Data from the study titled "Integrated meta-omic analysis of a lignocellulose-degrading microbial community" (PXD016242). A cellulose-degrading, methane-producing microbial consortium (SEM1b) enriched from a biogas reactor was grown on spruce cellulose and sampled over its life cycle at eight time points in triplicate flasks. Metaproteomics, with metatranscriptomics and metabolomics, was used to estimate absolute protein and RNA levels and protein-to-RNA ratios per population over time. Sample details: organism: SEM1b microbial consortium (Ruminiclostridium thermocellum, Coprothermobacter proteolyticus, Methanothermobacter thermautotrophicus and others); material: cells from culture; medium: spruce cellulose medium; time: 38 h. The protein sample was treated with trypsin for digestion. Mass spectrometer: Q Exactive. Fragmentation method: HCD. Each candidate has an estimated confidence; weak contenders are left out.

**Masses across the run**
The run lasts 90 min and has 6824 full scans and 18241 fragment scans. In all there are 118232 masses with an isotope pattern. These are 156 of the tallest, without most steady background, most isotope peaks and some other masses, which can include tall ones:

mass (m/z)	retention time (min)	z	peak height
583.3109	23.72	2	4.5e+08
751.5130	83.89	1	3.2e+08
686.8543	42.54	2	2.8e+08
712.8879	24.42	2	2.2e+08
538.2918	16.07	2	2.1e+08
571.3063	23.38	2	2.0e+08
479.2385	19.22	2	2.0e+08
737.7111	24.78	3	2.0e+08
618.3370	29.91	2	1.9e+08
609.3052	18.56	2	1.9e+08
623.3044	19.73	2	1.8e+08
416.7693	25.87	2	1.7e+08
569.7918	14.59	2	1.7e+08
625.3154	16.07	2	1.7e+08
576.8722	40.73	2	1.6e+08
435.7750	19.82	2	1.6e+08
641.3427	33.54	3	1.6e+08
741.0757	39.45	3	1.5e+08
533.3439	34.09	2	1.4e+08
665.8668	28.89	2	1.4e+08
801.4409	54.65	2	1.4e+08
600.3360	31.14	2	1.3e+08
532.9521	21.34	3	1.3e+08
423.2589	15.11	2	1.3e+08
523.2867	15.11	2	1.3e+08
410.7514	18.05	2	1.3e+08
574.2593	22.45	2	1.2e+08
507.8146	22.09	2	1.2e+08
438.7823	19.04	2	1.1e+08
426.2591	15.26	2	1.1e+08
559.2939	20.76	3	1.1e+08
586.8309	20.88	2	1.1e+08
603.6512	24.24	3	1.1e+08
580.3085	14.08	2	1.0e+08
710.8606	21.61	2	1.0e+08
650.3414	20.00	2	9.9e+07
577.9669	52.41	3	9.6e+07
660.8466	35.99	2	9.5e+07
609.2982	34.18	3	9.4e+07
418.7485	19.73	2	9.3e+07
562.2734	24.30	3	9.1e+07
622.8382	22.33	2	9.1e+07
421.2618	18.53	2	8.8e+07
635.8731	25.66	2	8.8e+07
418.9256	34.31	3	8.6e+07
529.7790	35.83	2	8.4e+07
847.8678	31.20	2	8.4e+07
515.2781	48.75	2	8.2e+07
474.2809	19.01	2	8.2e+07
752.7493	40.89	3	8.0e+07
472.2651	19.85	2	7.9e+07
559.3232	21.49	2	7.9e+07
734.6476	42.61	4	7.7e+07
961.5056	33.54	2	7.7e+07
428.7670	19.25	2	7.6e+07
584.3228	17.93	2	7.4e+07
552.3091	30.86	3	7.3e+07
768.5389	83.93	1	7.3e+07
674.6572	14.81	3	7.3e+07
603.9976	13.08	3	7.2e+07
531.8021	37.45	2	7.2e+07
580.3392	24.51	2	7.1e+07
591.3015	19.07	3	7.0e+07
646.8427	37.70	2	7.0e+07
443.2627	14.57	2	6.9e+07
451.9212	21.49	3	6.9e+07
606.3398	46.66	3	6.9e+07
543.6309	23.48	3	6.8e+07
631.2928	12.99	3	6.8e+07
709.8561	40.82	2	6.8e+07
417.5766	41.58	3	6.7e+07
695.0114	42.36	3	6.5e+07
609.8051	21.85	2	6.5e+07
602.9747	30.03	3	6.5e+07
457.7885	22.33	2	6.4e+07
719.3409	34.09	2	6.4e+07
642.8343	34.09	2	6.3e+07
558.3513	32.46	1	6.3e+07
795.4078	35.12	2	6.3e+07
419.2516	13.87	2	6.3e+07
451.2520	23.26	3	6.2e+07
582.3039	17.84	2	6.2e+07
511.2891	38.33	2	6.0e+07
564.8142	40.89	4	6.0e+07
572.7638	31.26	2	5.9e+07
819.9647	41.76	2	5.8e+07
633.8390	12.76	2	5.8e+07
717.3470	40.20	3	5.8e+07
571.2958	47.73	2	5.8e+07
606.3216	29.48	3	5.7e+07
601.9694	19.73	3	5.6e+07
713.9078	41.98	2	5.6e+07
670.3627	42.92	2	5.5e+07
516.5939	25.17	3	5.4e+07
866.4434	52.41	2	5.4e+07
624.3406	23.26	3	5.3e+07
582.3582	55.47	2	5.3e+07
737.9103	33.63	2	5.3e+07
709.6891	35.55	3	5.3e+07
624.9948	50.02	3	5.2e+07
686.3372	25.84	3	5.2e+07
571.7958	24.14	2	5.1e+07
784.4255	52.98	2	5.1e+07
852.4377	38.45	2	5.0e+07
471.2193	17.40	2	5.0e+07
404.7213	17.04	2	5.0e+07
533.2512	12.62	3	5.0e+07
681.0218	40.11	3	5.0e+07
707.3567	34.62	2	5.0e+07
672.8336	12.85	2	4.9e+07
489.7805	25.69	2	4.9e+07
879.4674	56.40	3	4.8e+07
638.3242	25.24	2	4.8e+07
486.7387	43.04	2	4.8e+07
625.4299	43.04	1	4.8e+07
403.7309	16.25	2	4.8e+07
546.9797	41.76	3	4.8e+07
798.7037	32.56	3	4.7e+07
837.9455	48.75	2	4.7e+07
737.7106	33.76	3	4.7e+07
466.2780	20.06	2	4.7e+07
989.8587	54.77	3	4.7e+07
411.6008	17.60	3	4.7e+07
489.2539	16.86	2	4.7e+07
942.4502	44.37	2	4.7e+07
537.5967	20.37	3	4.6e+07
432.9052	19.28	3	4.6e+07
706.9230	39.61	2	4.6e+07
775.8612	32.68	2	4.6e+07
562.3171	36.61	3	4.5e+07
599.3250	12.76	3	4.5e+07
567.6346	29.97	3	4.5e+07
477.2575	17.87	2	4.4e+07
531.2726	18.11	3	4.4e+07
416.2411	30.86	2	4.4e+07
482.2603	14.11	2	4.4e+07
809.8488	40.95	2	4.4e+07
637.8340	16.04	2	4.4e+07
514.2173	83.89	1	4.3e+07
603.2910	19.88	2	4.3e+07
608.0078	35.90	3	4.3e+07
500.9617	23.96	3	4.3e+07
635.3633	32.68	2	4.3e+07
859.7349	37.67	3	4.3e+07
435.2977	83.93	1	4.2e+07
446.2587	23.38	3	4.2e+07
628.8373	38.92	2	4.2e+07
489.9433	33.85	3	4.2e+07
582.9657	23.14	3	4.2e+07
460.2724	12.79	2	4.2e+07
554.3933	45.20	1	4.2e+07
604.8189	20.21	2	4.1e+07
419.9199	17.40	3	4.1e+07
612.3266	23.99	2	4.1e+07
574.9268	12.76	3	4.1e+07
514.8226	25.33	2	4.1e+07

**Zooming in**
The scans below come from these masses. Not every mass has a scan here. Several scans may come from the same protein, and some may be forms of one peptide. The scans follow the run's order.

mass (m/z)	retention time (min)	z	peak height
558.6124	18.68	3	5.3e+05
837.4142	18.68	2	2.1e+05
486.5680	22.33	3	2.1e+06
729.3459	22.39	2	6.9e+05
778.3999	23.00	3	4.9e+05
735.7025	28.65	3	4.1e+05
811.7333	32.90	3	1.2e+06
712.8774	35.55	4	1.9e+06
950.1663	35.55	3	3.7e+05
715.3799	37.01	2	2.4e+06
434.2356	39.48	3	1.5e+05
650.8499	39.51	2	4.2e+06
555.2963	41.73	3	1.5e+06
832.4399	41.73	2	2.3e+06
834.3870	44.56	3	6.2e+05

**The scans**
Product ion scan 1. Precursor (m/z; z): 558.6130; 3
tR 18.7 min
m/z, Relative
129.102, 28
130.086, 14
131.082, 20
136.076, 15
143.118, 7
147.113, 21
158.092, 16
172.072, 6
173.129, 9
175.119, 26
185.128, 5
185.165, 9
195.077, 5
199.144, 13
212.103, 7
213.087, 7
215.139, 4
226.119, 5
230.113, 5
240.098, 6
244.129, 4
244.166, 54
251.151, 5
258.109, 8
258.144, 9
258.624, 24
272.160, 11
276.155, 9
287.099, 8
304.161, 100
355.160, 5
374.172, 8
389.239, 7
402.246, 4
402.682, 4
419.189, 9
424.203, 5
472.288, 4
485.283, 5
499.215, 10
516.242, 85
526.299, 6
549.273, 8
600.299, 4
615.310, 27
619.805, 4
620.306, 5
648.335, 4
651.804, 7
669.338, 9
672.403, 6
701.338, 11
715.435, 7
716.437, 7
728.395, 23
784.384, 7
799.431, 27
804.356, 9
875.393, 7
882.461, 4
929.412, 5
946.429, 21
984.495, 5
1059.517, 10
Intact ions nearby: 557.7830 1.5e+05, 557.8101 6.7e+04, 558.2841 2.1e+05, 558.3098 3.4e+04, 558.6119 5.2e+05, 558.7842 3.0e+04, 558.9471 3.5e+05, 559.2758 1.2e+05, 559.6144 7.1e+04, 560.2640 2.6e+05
Peak annotations: 175.12 (y1 +R) | 304.16 (y2 +E) | 419.19 (y3 +D) | 516.24 (y4 +P) | 258.62 (y4++) | 615.31 (y5 +V) | 728.40 (y6 +L) | 799.43 (y7 +A) | 244.13 (b2 +DK) | 600.30 (b5 +EIN) | 374.17 (b6++ +M(ox)) | 804.36 (b7 +G) | 402.68 (b7++) | 875.39 (b8 +A) | 946.43 (b9 +A) | 1059.52 (b10 +L) | 158.09 (y1-NH3) | 499.22 (y4-NH3) | 226.12 (b2-H2O) | 355.16 (b3-H2O) | 929.41 (b9-NH3) | 619.81 (b12-NH3++) | 185.13 (int AL) | 213.09 (int PD) | 258.14 (int KE) | 620.31 (b12-NH3++ iso1)
Match: DKEINM(ox)GAALVPDER
Conf.: 99%
Runners-up: none in contention

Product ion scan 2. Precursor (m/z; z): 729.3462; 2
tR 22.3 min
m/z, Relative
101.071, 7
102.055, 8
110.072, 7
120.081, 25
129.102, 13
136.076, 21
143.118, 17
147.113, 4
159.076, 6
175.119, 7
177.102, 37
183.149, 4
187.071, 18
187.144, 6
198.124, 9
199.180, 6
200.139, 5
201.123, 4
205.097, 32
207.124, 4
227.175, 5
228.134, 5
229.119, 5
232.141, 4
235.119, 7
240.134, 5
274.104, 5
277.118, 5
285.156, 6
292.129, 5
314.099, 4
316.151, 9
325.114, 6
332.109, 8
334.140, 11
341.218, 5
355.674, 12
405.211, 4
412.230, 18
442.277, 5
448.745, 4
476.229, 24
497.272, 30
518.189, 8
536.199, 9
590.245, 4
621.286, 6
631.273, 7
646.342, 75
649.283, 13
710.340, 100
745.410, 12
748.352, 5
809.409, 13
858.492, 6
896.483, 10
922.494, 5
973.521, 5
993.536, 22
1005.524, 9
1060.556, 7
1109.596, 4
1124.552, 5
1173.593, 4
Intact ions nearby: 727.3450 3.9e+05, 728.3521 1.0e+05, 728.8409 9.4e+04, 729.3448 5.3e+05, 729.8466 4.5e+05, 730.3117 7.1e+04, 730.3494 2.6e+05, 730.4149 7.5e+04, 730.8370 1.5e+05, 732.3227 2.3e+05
Peak annotations: 175.12 (y1 +R) | 232.14 (y2 +G) | 476.23 (y4 +PM(ox)) | 710.34 (y6 +PH) | 355.67 (y6++) | 809.41 (y7 +V) | 405.21 (y7++) | 922.49 (y8 +L) | 1124.55 (y10 +SD) | 205.10 (b2 +GF) | 334.14 (b3 +E) | 536.20 (b5 +SD) | 649.28 (b6 +L) | 748.35 (b7 +V) | 412.23 (y4-CH4SO) | 646.34 (y6-CH4SO) | 745.41 (y7-CH4SO) | 858.49 (y8-CH4SO) | 973.52 (y9-CH4SO) | 1060.56 (y10-CH4SO) | 518.19 (b5-H2O) | 631.27 (b6-H2O) | 177.10 (a2) | 621.29 (a6) | 201.12 (int DL-CO) | 207.12 (int PH-CO) | 229.12 (int DL) | 235.12 (int PH) | 277.12 (int FE) | 314.10 (int ESD-H2O) | 316.15 (int SDL) | 332.11 (int ESD) | 102.06 (E immonium) | 110.07 (H immonium) | 120.08 (F immonium)
Match: GFESDLVPHPM(ox)GR
Conf.: 99%
Runners-up: none in contention

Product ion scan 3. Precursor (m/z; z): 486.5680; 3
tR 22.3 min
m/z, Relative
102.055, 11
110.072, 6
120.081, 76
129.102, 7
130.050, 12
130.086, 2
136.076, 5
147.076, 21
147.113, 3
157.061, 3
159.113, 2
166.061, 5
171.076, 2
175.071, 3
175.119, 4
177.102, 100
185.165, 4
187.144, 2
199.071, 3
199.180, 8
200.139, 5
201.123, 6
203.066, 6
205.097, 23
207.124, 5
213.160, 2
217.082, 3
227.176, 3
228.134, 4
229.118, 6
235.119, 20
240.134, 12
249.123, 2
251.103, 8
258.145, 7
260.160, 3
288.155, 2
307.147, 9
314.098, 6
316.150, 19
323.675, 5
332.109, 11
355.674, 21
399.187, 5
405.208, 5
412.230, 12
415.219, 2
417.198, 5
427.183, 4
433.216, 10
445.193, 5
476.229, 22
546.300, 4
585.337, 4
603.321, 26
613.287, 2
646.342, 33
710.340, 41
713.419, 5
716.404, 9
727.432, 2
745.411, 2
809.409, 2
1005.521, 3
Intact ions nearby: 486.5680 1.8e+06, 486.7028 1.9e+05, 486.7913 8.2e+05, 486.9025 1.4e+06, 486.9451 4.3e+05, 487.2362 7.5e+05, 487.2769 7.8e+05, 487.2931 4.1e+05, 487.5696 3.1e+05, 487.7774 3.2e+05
The same neutral mass as scan 2, in a different charge state and at about the same time. The peaks in common include scan 2's b2, y1, y4, y6, y6++, y7 and y7++.
Peak annotations: 175.12 (y1 +R) | 476.23 (y4 +PM(ox)G) | 613.29 (y5 +H) | 307.15 (y5++) | 710.34 (y6 +P) | 355.67 (y6++) | 809.41 (y7 +V) | 405.21 (y7++) | 205.10 (b2 +GF) | 412.23 (y4-CH4SO) | 646.34 (y6-CH4SO) | 323.68 (y6-CH4SO++) | 745.41 (y7-CH4SO) | 177.10 (a2) | 175.07 (int SD-CO) | 185.17 (int LV-CO) | 199.07 (int ES-H2O) | 201.12 (int DL-CO) | 203.07 (int SD) | 207.12 (int PH-CO) | 213.16 (int LV) | 217.08 (int ES) | 229.12 (int DL) | 235.12 (int PH) | 314.10 (int ESD-H2O) | 316.15 (int SDL) | 332.11 (int ESD) | 415.22 (int SDLV) | 445.19 (int ESDL) | 102.06 (E immonium) | 110.07 (H immonium) | 120.08 (F immonium)
Match: GFESDLVPHPM(ox)GR
Conf.: 99%
Runners-up: none in contention

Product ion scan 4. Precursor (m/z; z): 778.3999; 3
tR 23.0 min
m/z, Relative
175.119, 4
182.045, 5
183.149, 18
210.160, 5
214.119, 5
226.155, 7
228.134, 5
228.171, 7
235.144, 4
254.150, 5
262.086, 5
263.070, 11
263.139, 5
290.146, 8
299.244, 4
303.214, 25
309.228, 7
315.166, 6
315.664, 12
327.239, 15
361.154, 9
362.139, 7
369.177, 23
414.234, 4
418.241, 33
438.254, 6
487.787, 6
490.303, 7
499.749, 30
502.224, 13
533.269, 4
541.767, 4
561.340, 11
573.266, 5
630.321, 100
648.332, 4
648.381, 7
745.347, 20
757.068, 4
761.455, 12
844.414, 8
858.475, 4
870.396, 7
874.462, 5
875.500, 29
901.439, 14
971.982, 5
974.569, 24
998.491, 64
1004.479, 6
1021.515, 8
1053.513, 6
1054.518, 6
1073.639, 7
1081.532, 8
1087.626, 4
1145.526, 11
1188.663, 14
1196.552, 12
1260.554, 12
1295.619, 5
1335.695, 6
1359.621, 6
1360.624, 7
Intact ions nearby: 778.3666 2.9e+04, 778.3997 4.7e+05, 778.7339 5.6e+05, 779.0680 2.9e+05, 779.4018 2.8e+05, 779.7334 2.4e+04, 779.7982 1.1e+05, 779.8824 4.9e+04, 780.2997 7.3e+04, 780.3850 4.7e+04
Peak annotations: 303.21 (y2 +RK) | 418.24 (y3 +D) | 533.27 (y4 +D) | 630.32 (y5 +P) | 315.66 (y5++) | 745.35 (y6 +D) | 844.41 (y7 +V) | 901.44 (y8 +G) | 998.49 (y9 +P) | 499.75 (y9++) | 1145.53 (y10 +M(ox)) | 573.27 (y10++) | 1260.55 (y11 +D) | 1359.62 (y12 +V) | 1053.51 (y19++) | 228.17 (b2 +KV) | 327.24 (b3 +V) | 490.30 (b4 +Y) | 561.34 (b5 +A) | 761.46 (b7 +SI) | 875.50 (b8 +N) | 438.25 (b8++) | 974.57 (b9 +V) | 487.79 (b9++) | 1073.64 (b10 +V) | 1188.66 (b11 +D) | 1335.70 (b12 +M(ox)) | 1081.53 (y10-CH4SO) | 1196.55 (y11-CH4SO) | 1295.62 (y12-CH4SO) | 1021.52 (y19-CH4SO++) | 210.16 (b2-H2O) | 309.23 (b3-H2O) | 858.48 (b8-NH3) | 299.24 (a3) | 757.07 (parent-CH4SO+++) | 214.12 (int NV) | 228.13 (int IN) | 235.14 (int VY-CO) | 254.15 (int PGV) | 263.07 (int DM(ox)) | 263.14 (int VY) | 315.17 (int SIN) | 362.14 (int VDM(ox)) | 369.18 (int PGVD) | 414.23 (int SINV) | 1360.62 (y12 iso1)
Match: KVVYASINVVDM(ox)PGVDPDDRK
Conf.: 99%
Runners-up: none in contention

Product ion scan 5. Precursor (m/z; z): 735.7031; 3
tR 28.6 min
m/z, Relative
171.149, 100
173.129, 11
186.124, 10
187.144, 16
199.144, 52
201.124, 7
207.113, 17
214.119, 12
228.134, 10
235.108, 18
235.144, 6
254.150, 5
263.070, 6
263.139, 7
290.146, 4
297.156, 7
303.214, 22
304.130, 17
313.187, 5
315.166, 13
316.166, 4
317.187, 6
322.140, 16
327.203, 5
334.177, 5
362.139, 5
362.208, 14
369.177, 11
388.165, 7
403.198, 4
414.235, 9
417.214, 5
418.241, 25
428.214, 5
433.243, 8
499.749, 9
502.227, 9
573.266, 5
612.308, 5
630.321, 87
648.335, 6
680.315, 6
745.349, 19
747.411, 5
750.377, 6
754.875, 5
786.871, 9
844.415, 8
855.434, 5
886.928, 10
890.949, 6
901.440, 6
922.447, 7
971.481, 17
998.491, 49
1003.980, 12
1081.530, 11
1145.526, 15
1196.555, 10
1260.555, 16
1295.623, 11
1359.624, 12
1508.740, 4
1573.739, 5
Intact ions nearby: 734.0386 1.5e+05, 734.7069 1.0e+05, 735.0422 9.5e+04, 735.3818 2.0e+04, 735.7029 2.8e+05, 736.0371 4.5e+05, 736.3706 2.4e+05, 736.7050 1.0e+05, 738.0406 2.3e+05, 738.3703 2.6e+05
Against scan 4, this peptide measures about 128.09 Da lighter. The peaks in common include scan 4's y7, y8, y9, y9++, y10, y10++, y11 and y12. Moved by the same mass: scan 4's b3 to 199.14 (b2 here), b4 to 362.21 (b3 here), b5 to 433.24 (b4 here), b8 to 747.41 (b7 here).
Peak annotations: 303.21 (y2 +RK) | 418.24 (y3 +D) | 630.32 (y5 +PD) | 745.35 (y6 +D) | 844.42 (y7 +V) | 901.44 (y8 +G) | 998.49 (y9 +P) | 499.75 (y9++) | 1145.53 (y10 +M(ox)) | 573.27 (y10++) | 1260.56 (y11 +D) | 1359.62 (y12 +V) | 680.32 (y12++) | 786.87 (y14++ +NV) | 886.93 (y16++ +SI) | 922.45 (y17++ +A) | 1003.98 (y18++ +Y) | 199.14 (b2 +VV) | 362.21 (b3 +Y) | 433.24 (b4 +A) | 747.41 (b7 +SIN) | 612.31 (y5-H2O) | 1081.53 (y10-CH4SO) | 1196.56 (y11-CH4SO) | 1295.62 (y12-CH4SO) | 1508.74 (y14-CH4SO) | 754.88 (y14-CH4SO++) | 171.15 (a2) | 173.13 (int SI-CO) | 186.12 (int NV-CO) | 201.12 (int SI) | 207.11 (int YA-CO) | 214.12 (int NV) | 228.13 (int IN) | 235.11 (int YA) | 235.14 (int VY-CO) | 254.15 (int PGV) | 263.07 (int DM(ox)) | 263.14 (int VY) | 297.16 (int SIN-H2O) | 304.13 (int YAS-H2O) | 313.19 (int NVV) | 315.17 (int SIN) | 322.14 (int YAS) | 327.20 (int INV) | 334.18 (int VYA) | 362.14 (int VDM(ox)) | 369.18 (int PGVD) | 414.24 (int SINV) | 428.21 (int NVVD)
Match: VVYASINVVDM(ox)PGVDPDDRK
Conf.: 99%
Runners-up: none in contention

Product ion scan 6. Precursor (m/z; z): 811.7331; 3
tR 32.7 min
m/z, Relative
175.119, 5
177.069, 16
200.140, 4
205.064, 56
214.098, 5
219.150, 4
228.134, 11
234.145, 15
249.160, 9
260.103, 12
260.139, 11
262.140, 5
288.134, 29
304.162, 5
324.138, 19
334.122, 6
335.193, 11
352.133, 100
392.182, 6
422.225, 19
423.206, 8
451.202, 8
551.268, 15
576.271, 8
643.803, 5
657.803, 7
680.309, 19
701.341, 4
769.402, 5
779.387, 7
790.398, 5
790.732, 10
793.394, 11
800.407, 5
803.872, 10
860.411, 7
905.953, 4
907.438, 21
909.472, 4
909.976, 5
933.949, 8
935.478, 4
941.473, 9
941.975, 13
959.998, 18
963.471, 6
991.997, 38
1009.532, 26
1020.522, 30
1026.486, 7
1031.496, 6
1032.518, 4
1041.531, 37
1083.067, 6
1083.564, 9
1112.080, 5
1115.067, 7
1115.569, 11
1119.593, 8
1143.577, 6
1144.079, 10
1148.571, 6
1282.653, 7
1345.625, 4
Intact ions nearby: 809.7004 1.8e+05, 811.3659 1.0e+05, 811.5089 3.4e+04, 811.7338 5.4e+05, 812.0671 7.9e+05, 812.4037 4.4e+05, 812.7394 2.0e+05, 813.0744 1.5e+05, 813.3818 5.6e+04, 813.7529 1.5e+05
Peak annotations: 234.15 (y2 +SK) | 335.19 (y3 +T) | 422.23 (y4 +S) | 551.27 (y5 +E) | 680.31 (y6 +E) | 793.39 (y7 +I) | 907.44 (y8 +N) | 1020.52 (y9 +L) | 1119.59 (y10 +V) | 1282.65 (y11 +Y) | 905.95 (y15++) | 941.47 (y16++ +A) | 992.00 (y17++ +T) | 1041.53 (y18++ +V) | 1115.07 (y19++ +F) | 1143.58 (y20++ +G) | 205.06 (b2 +M(ox)G) | 352.13 (b3 +F) | 451.20 (b4 +V) | 779.39 (b7 +TAR) | 576.27 (b10++ +PQM(ox)) | 657.80 (b11++ +Y) | 909.47 (y16-CH4SO++) | 960.00 (y17-CH4SO++) | 1009.53 (y18-CH4SO++) | 1032.52 (y18-H2O++) | 1083.07 (y19-CH4SO++) | 288.13 (b3-CH4SO) | 334.12 (b3-H2O) | 177.07 (a2) | 324.14 (a3) | 423.21 (a4) | 790.40 (parent-CH4SO+++) | 200.14 (int LN-CO) | 228.13 (int LN) | 790.73 (parent-CH4SO+++ iso1) | 909.98 (y16-CH4SO++ iso1) | 941.98 (y16++ iso1) | 1083.56 (y19-CH4SO++ iso1) | 1115.57 (y19++ iso1) | 1144.08 (y20++ iso1)
Match: M(ox)GFVTARPQM(ox)YVLNIEESTSK
Conf.: 99%
Runners-up: none in contention

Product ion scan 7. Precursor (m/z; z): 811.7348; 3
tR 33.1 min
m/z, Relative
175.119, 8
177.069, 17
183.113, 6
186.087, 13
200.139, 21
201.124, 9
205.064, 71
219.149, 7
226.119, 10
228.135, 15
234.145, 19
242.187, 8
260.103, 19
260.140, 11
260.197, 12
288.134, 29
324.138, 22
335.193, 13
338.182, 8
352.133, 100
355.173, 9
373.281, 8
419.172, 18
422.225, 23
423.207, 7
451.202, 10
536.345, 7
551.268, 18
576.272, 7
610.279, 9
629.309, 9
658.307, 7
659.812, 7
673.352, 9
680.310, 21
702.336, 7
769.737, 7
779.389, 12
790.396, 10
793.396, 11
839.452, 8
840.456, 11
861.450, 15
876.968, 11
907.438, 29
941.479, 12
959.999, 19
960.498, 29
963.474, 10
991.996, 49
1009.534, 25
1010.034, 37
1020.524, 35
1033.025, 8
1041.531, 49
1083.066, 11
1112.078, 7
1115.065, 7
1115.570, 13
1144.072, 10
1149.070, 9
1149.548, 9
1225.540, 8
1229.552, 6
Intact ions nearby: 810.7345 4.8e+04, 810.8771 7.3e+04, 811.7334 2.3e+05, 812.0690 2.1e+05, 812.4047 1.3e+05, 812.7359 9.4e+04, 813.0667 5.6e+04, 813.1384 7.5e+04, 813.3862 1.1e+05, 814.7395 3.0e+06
The same precursor as scan 6 and at about the same time. Shared peaks include scan 6's y6, y7, y8, y9, y16++, y17++, y18++ and y19++.
Peak annotations: 234.15 (y2 +SK) | 335.19 (y3 +T) | 422.23 (y4 +S) | 551.27 (y5 +E) | 680.31 (y6 +E) | 793.40 (y7 +I) | 907.44 (y8 +N) | 1020.52 (y9 +L) | 941.48 (y16++) | 992.00 (y17++ +T) | 1041.53 (y18++ +V) | 1115.07 (y19++ +F) | 205.06 (b2 +M(ox)G) | 352.13 (b3 +F) | 451.20 (b4 +V) | 779.39 (b7 +TAR) | 576.27 (b10++ +PQM(ox)) | 960.00 (y17-CH4SO++) | 1009.53 (y18-CH4SO++) | 1033.03 (y18-NH3++) | 1083.07 (y19-CH4SO++) | 288.13 (b3-CH4SO) | 177.07 (a2) | 324.14 (a3) | 423.21 (a4) | 790.40 (parent-CH4SO+++) | 183.11 (int VT-H2O) | 200.14 (int LN-CO) | 201.12 (int VT) | 226.12 (int PQ) | 228.14 (int LN) | 960.50 (y17-CH4SO++ iso1) | 1010.03 (y18-CH4SO++ iso1) | 1115.57 (y19++ iso1)
Match: M(ox)GFVTARPQM(ox)YVLNIEESTSK
Conf.: 99%
Runners-up: none in contention

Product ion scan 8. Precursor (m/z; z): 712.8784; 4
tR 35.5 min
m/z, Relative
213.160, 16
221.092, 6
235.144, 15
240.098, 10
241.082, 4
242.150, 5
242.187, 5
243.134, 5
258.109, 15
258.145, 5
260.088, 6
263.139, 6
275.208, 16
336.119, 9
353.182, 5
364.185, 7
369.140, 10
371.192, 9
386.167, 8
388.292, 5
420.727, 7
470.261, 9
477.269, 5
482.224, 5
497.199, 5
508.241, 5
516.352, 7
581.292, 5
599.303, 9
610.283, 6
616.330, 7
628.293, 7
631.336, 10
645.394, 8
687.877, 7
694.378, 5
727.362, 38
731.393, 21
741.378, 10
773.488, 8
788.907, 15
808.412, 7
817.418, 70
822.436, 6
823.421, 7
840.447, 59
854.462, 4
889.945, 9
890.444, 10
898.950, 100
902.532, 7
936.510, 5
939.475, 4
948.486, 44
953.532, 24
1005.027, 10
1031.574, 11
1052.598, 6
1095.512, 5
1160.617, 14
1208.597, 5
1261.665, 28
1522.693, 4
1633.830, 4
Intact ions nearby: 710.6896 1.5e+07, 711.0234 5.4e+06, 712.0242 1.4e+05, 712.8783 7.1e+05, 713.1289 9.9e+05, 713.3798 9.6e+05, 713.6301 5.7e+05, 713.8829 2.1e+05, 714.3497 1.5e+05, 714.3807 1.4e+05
Peak annotations: 275.21 (y2 +KK) | 388.29 (y3 +L) | 516.35 (y4 +Q) | 645.39 (y5 +E) | 773.49 (y6 +K) | 902.53 (y7 +E) | 1031.57 (y8 +E) | 1160.62 (y9 +E) | 1261.67 (y10 +T) | 631.34 (y10++) | 687.88 (y11++ +L) | 731.39 (y12++ +S) | 788.91 (y13++ +D) | 1633.83 (y14 +G) | 817.42 (y14++) | 898.95 (y15++ +Y) | 948.49 (y16++ +V) | 1005.03 (y17++ +L) | 213.16 (b2 +VL) | 470.26 (b4 +EQ) | 599.30 (b5 +E) | 727.36 (b6 +Q) | 840.45 (b7 +L) | 953.53 (b8 +L) | 1052.60 (b9 +V) | 808.41 (y14-H2O++) | 889.95 (y15-H2O++) | 890.44 (y15-NH3++) | 939.48 (y16-H2O++) | 581.29 (b5-H2O) | 822.44 (b7-H2O) | 823.42 (b7-NH3) | 936.51 (b8-NH3) | 221.09 (int YG) | 235.14 (int VY-CO) | 240.10 (int EQ-H2O) | 242.15 (int QL) | 242.19 (int LK) | 243.13 (int LE) | 258.11 (int EQ) | 258.15 (int EK) | 260.09 (int GDS) | 263.14 (int VY) | 336.12 (int YGD) | 353.18 (int LEQ-H2O) | 371.19 (int LEQ) | 386.17 (int QEQ)
Match: VLEQEQLLVYGDSLTEEEKEQLKK
Conf.: 99%
Runners-up: none in contention

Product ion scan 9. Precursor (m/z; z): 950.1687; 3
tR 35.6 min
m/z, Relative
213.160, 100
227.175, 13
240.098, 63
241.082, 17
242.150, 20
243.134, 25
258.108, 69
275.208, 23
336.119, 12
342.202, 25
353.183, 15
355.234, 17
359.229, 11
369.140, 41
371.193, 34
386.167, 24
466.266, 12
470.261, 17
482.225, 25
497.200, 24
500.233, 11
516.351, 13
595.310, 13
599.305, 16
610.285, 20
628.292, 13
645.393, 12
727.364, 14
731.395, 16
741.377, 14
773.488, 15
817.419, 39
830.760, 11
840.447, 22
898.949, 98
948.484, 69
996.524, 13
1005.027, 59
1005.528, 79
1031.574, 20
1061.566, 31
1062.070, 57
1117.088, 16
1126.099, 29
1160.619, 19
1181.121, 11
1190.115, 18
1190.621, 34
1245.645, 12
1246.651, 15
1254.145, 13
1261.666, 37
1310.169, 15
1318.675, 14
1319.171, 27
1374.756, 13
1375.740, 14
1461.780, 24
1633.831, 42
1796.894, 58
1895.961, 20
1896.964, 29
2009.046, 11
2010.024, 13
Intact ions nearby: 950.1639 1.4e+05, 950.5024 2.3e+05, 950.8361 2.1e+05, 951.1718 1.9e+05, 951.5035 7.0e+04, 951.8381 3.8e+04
Same neutral mass as scan 8, in a different charge state and at about the same time. Recurring here: that scan's y9, y10, y12++, y14, y14++, y15++, y16++ and y17++.
Peak annotations: 275.21 (y2 +KK) | 516.35 (y4 +QL) | 645.39 (y5 +E) | 773.49 (y6 +K) | 1031.57 (y8 +EE) | 1160.62 (y9 +E) | 1261.67 (y10 +T) | 1374.76 (y11 +L) | 1461.78 (y12 +S) | 731.40 (y12++) | 1633.83 (y14 +GD) | 817.42 (y14++) | 1796.89 (y15 +Y) | 898.95 (y15++) | 1895.96 (y16 +V) | 948.48 (y16++) | 2009.05 (y17 +L) | 1005.03 (y17++) | 1061.57 (y18++ +L) | 1190.12 (y20++ +EQ) | 1254.15 (y21++ +Q) | 1318.68 (y22++ +E) | 213.16 (b2 +VL) | 342.20 (b3 +E) | 470.26 (b4 +Q) | 599.31 (b5 +E) | 727.36 (b6 +Q) | 840.45 (b7 +L) | 1117.09 (y19-NH3++) | 1181.12 (y20-H2O++) | 1245.65 (y21-NH3++) | 227.18 (int LL) | 240.10 (int EQ-H2O) | 242.15 (int QL) | 243.13 (int LE) | 258.11 (int EQ) | 336.12 (int YGD) | 353.18 (int LEQ-H2O) | 355.23 (int QLL) | 371.19 (int LEQ) | 386.17 (int QEQ) | 500.23 (int LEQE) | 1005.53 (y17++ iso1) | 1062.07 (y18++ iso1) | 1190.62 (y20++ iso1) | 1319.17 (y22++ iso1) | 1896.96 (y16 iso1)
Match: VLEQEQLLVYGDSLTEEEKEQLKK
Conf.: 99%
Runners-up: none in contention

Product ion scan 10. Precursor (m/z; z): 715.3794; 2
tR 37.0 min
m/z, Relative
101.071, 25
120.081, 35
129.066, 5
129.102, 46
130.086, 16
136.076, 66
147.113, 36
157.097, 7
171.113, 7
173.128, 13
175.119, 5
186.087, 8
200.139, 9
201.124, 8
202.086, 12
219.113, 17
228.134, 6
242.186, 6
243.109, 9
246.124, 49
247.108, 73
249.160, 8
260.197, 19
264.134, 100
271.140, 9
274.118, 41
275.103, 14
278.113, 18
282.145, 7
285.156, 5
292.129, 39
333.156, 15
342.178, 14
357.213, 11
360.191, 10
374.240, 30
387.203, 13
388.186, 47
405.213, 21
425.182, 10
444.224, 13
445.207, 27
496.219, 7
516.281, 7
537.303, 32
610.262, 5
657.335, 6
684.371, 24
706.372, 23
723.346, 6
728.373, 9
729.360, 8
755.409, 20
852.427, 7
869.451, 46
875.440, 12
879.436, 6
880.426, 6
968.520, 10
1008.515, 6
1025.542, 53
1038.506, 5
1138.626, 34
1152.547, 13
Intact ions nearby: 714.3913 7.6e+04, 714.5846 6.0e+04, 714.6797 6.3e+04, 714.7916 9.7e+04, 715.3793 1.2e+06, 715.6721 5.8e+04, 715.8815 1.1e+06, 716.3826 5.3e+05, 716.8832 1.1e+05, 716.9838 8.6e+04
Peak annotations: none
Match: unidentified

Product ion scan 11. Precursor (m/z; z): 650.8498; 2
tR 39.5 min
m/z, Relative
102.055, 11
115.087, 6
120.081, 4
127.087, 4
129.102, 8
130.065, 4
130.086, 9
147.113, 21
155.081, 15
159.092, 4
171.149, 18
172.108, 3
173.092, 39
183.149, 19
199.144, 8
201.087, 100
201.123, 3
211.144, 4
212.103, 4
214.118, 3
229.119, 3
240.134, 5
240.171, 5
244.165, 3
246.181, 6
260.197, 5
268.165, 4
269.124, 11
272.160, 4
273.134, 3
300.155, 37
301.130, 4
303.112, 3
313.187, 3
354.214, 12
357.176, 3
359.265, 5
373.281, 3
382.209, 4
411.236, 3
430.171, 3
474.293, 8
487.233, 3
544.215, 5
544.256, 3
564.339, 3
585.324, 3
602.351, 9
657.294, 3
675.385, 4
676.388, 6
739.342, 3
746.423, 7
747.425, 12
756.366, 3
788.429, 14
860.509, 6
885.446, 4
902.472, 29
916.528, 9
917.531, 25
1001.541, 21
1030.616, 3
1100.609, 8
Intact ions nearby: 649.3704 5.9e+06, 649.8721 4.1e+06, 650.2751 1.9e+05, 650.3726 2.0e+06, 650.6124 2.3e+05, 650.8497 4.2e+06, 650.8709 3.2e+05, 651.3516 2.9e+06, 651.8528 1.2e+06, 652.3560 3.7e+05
Peak annotations: 147.11 (y1 +K) | 246.18 (y2 +V) | 359.27 (y3 +L) | 474.29 (y4 +D) | 602.35 (y5 +Q) | 788.43 (y6 +W) | 902.47 (y7 +N) | 1001.54 (y8 +V) | 1100.61 (y9 +V) | 201.09 (b2 +AE) | 300.16 (b3 +V) | 129.10 (y1-H2O) | 130.09 (y1-NH3) | 585.32 (y5-NH3) | 885.45 (y7-NH3) | 173.09 (a2) | 272.16 (a3) | 171.15 (int VV-CO) | 199.14 (int VV) | 201.12 (int EV-CO) | 214.12 (int VN) | 229.12 (int EV) | 273.13 (int NW-CO) | 301.13 (int NW) | 313.19 (int VVN) | 357.18 (int QDL) | 430.17 (int WQD) | 544.22 (int NWQD) | 102.06 (E immonium) | 159.09 (W immonium)
Match: AEVVNWQDLVK
Conf.: 99%
Runners-up: none in contention

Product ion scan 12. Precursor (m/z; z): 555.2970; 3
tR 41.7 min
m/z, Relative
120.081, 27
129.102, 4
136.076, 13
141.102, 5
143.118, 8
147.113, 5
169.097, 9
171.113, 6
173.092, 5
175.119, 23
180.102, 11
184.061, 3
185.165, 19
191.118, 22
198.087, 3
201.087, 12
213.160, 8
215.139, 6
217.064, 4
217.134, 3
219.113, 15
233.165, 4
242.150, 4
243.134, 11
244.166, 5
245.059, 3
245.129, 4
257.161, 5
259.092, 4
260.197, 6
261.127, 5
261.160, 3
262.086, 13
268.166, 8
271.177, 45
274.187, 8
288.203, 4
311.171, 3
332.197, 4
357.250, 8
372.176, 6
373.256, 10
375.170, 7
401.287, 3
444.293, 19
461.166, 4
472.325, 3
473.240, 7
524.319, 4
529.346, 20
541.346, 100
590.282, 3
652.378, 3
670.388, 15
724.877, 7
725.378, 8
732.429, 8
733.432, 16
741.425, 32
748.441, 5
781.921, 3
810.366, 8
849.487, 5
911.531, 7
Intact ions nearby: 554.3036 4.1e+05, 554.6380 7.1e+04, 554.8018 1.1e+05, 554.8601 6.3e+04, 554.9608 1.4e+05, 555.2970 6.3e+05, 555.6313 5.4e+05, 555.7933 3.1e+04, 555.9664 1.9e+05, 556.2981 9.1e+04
Peak annotations: 175.12 (y1 +R) | 274.19 (y2 +V) | 373.26 (y3 +V) | 444.29 (y4 +A) | 541.35 (y5 +P) | 271.18 (y5++) | 670.39 (y6 +E) | 741.43 (y7 +A) | 911.53 (y9 +GI) | 219.11 (b2 +AF) | 332.20 (b3 +L) | 590.28 (b5 +EE) | 810.37 (b7 +YG) | 257.16 (y2-NH3) | 524.32 (y5-NH3) | 652.38 (y6-H2O) | 191.12 (a2) | 141.10 (int PA-CO) | 143.12 (int GI-CO) | 169.10 (int PA) | 171.11 (int GI) | 173.09 (int AE-CO) | 201.09 (int AE) | 215.14 (int LE-CO) | 233.17 (int FL-CO) | 242.15 (int GIA) | 243.13 (int LE) | 259.09 (int EE) | 261.16 (int FL) | 268.17 (int PAV) | 372.18 (int LEE) | 120.08 (F immonium) | 136.08 (Y immonium)
Match: AFLEEYGIAEPAVVR
Conf.: 99%
Runners-up: none in contention

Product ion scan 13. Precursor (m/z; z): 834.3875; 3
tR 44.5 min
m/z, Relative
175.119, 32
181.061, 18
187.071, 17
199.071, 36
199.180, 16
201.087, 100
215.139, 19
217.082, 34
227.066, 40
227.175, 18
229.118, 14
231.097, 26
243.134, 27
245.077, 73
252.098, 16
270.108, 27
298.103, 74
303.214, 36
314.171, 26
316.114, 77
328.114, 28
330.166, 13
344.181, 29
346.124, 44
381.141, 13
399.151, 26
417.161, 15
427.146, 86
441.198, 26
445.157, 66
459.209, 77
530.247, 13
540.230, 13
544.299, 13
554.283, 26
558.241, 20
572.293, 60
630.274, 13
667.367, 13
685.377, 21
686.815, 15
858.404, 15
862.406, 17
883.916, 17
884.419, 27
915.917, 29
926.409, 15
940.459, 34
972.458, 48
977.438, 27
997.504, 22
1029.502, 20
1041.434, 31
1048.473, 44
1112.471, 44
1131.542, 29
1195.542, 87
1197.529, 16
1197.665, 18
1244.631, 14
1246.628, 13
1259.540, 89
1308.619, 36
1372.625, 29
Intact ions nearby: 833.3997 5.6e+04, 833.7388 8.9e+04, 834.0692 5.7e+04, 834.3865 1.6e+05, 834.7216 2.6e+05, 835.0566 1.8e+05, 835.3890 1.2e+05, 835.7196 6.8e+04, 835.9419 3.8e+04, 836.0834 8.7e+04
Peak annotations: 175.12 (y1 +R) | 303.21 (y2 +K) | 926.41 (y7) | 1041.43 (y8 +D) | 1112.47 (y9 +A) | 1259.54 (y10 +F) | 630.27 (y10++) | 1372.63 (y11 +I) | 686.82 (y11++) | 858.40 (y14++ +TEL) | 915.92 (y15++ +D) | 972.46 (y16++ +L) | 245.08 (b2 +ED) | 316.11 (b3 +A) | 445.16 (b4 +E) | 558.24 (b5 +I) | 862.41 (y7-CH4SO) | 977.44 (y8-CH4SO) | 1048.47 (y9-CH4SO) | 1195.54 (y10-CH4SO) | 1308.62 (y11-CH4SO) | 883.92 (y15-CH4SO++) | 940.46 (y16-CH4SO++) | 227.07 (b2-H2O) | 298.10 (b3-H2O) | 427.15 (b4-H2O) | 540.23 (b5-H2O) | 217.08 (a2) | 417.16 (a4) | 530.25 (a5) | 187.07 (int DA) | 199.18 (int IL-CO) | 201.09 (int AE) | 215.14 (int EI-CO) | 227.18 (int IL) | 229.12 (int LD) | 231.10 (int TE) | 243.13 (int EI) | 314.17 (int AEI) | 328.11 (int DTE-H2O) | 330.17 (int LDT) | 344.18 (int TEL) | 346.12 (int DTE) | 459.21 (int LDTE) | 884.42 (y15-CH4SO++ iso1)
Match: EDAEILDTELIFADM(ox)EM(ox)AEKR
Conf.: 99%
Runners-up: none in contention

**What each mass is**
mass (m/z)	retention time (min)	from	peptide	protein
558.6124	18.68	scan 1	DKEINM(ox)GAALVPDER	GTP-dependent nucleic acid-binding protein EngD (B5Y9Z6)
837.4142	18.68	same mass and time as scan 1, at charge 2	DKEINM(ox)GAALVPDER	GTP-dependent nucleic acid-binding protein EngD (B5Y9Z6)
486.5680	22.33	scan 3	GFESDLVPHPM(ox)GR	GTP-dependent nucleic acid-binding protein EngD (B5Y9Z6)
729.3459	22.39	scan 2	GFESDLVPHPM(ox)GR	GTP-dependent nucleic acid-binding protein EngD (B5Y9Z6)
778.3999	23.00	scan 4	KVVYASINVVDM(ox)PGVDPDDRK	GTP-dependent nucleic acid-binding protein EngD (B5Y9Z6)
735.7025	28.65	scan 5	VVYASINVVDM(ox)PGVDPDDRK	GTP-dependent nucleic acid-binding protein EngD (B5Y9Z6)
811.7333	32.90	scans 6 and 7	M(ox)GFVTARPQM(ox)YVLNIEESTSK	GTP-dependent nucleic acid-binding protein EngD (B5Y9Z6)
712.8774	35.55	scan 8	VLEQEQLLVYGDSLTEEEKEQLKK	GTP-dependent nucleic acid-binding protein EngD (B5Y9Z6)
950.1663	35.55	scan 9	VLEQEQLLVYGDSLTEEEKEQLKK	GTP-dependent nucleic acid-binding protein EngD (B5Y9Z6)
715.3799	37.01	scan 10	no label	-
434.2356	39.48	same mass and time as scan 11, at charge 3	AEVVNWQDLVK	GTP-dependent nucleic acid-binding protein EngD (B5Y9Z6)
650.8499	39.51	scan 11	AEVVNWQDLVK	GTP-dependent nucleic acid-binding protein EngD (B5Y9Z6)
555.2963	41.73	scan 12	AFLEEYGIAEPAVVR	GTP-dependent nucleic acid-binding protein EngD (B5Y9Z6)
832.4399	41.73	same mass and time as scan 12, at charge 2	AFLEEYGIAEPAVVR	GTP-dependent nucleic acid-binding protein EngD (B5Y9Z6)
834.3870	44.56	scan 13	EDAEILDTELIFADM(ox)EM(ox)AEKR	GTP-dependent nucleic acid-binding protein EngD (B5Y9Z6)

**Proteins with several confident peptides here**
- Scans 1, 2, 3, 4, 5, 6, 7, 8, 9, 11, 12 and 13: 9 peptides of GTP-dependent nucleic acid-binding protein EngD (COPRO5265_1291, B5Y9Z6, Coprothermobacter proteolyticus). These scans cover residues 29-43, 55-75, 96-108, 113-133, 153-197, 235-249 and 300-310 of its 344 residues.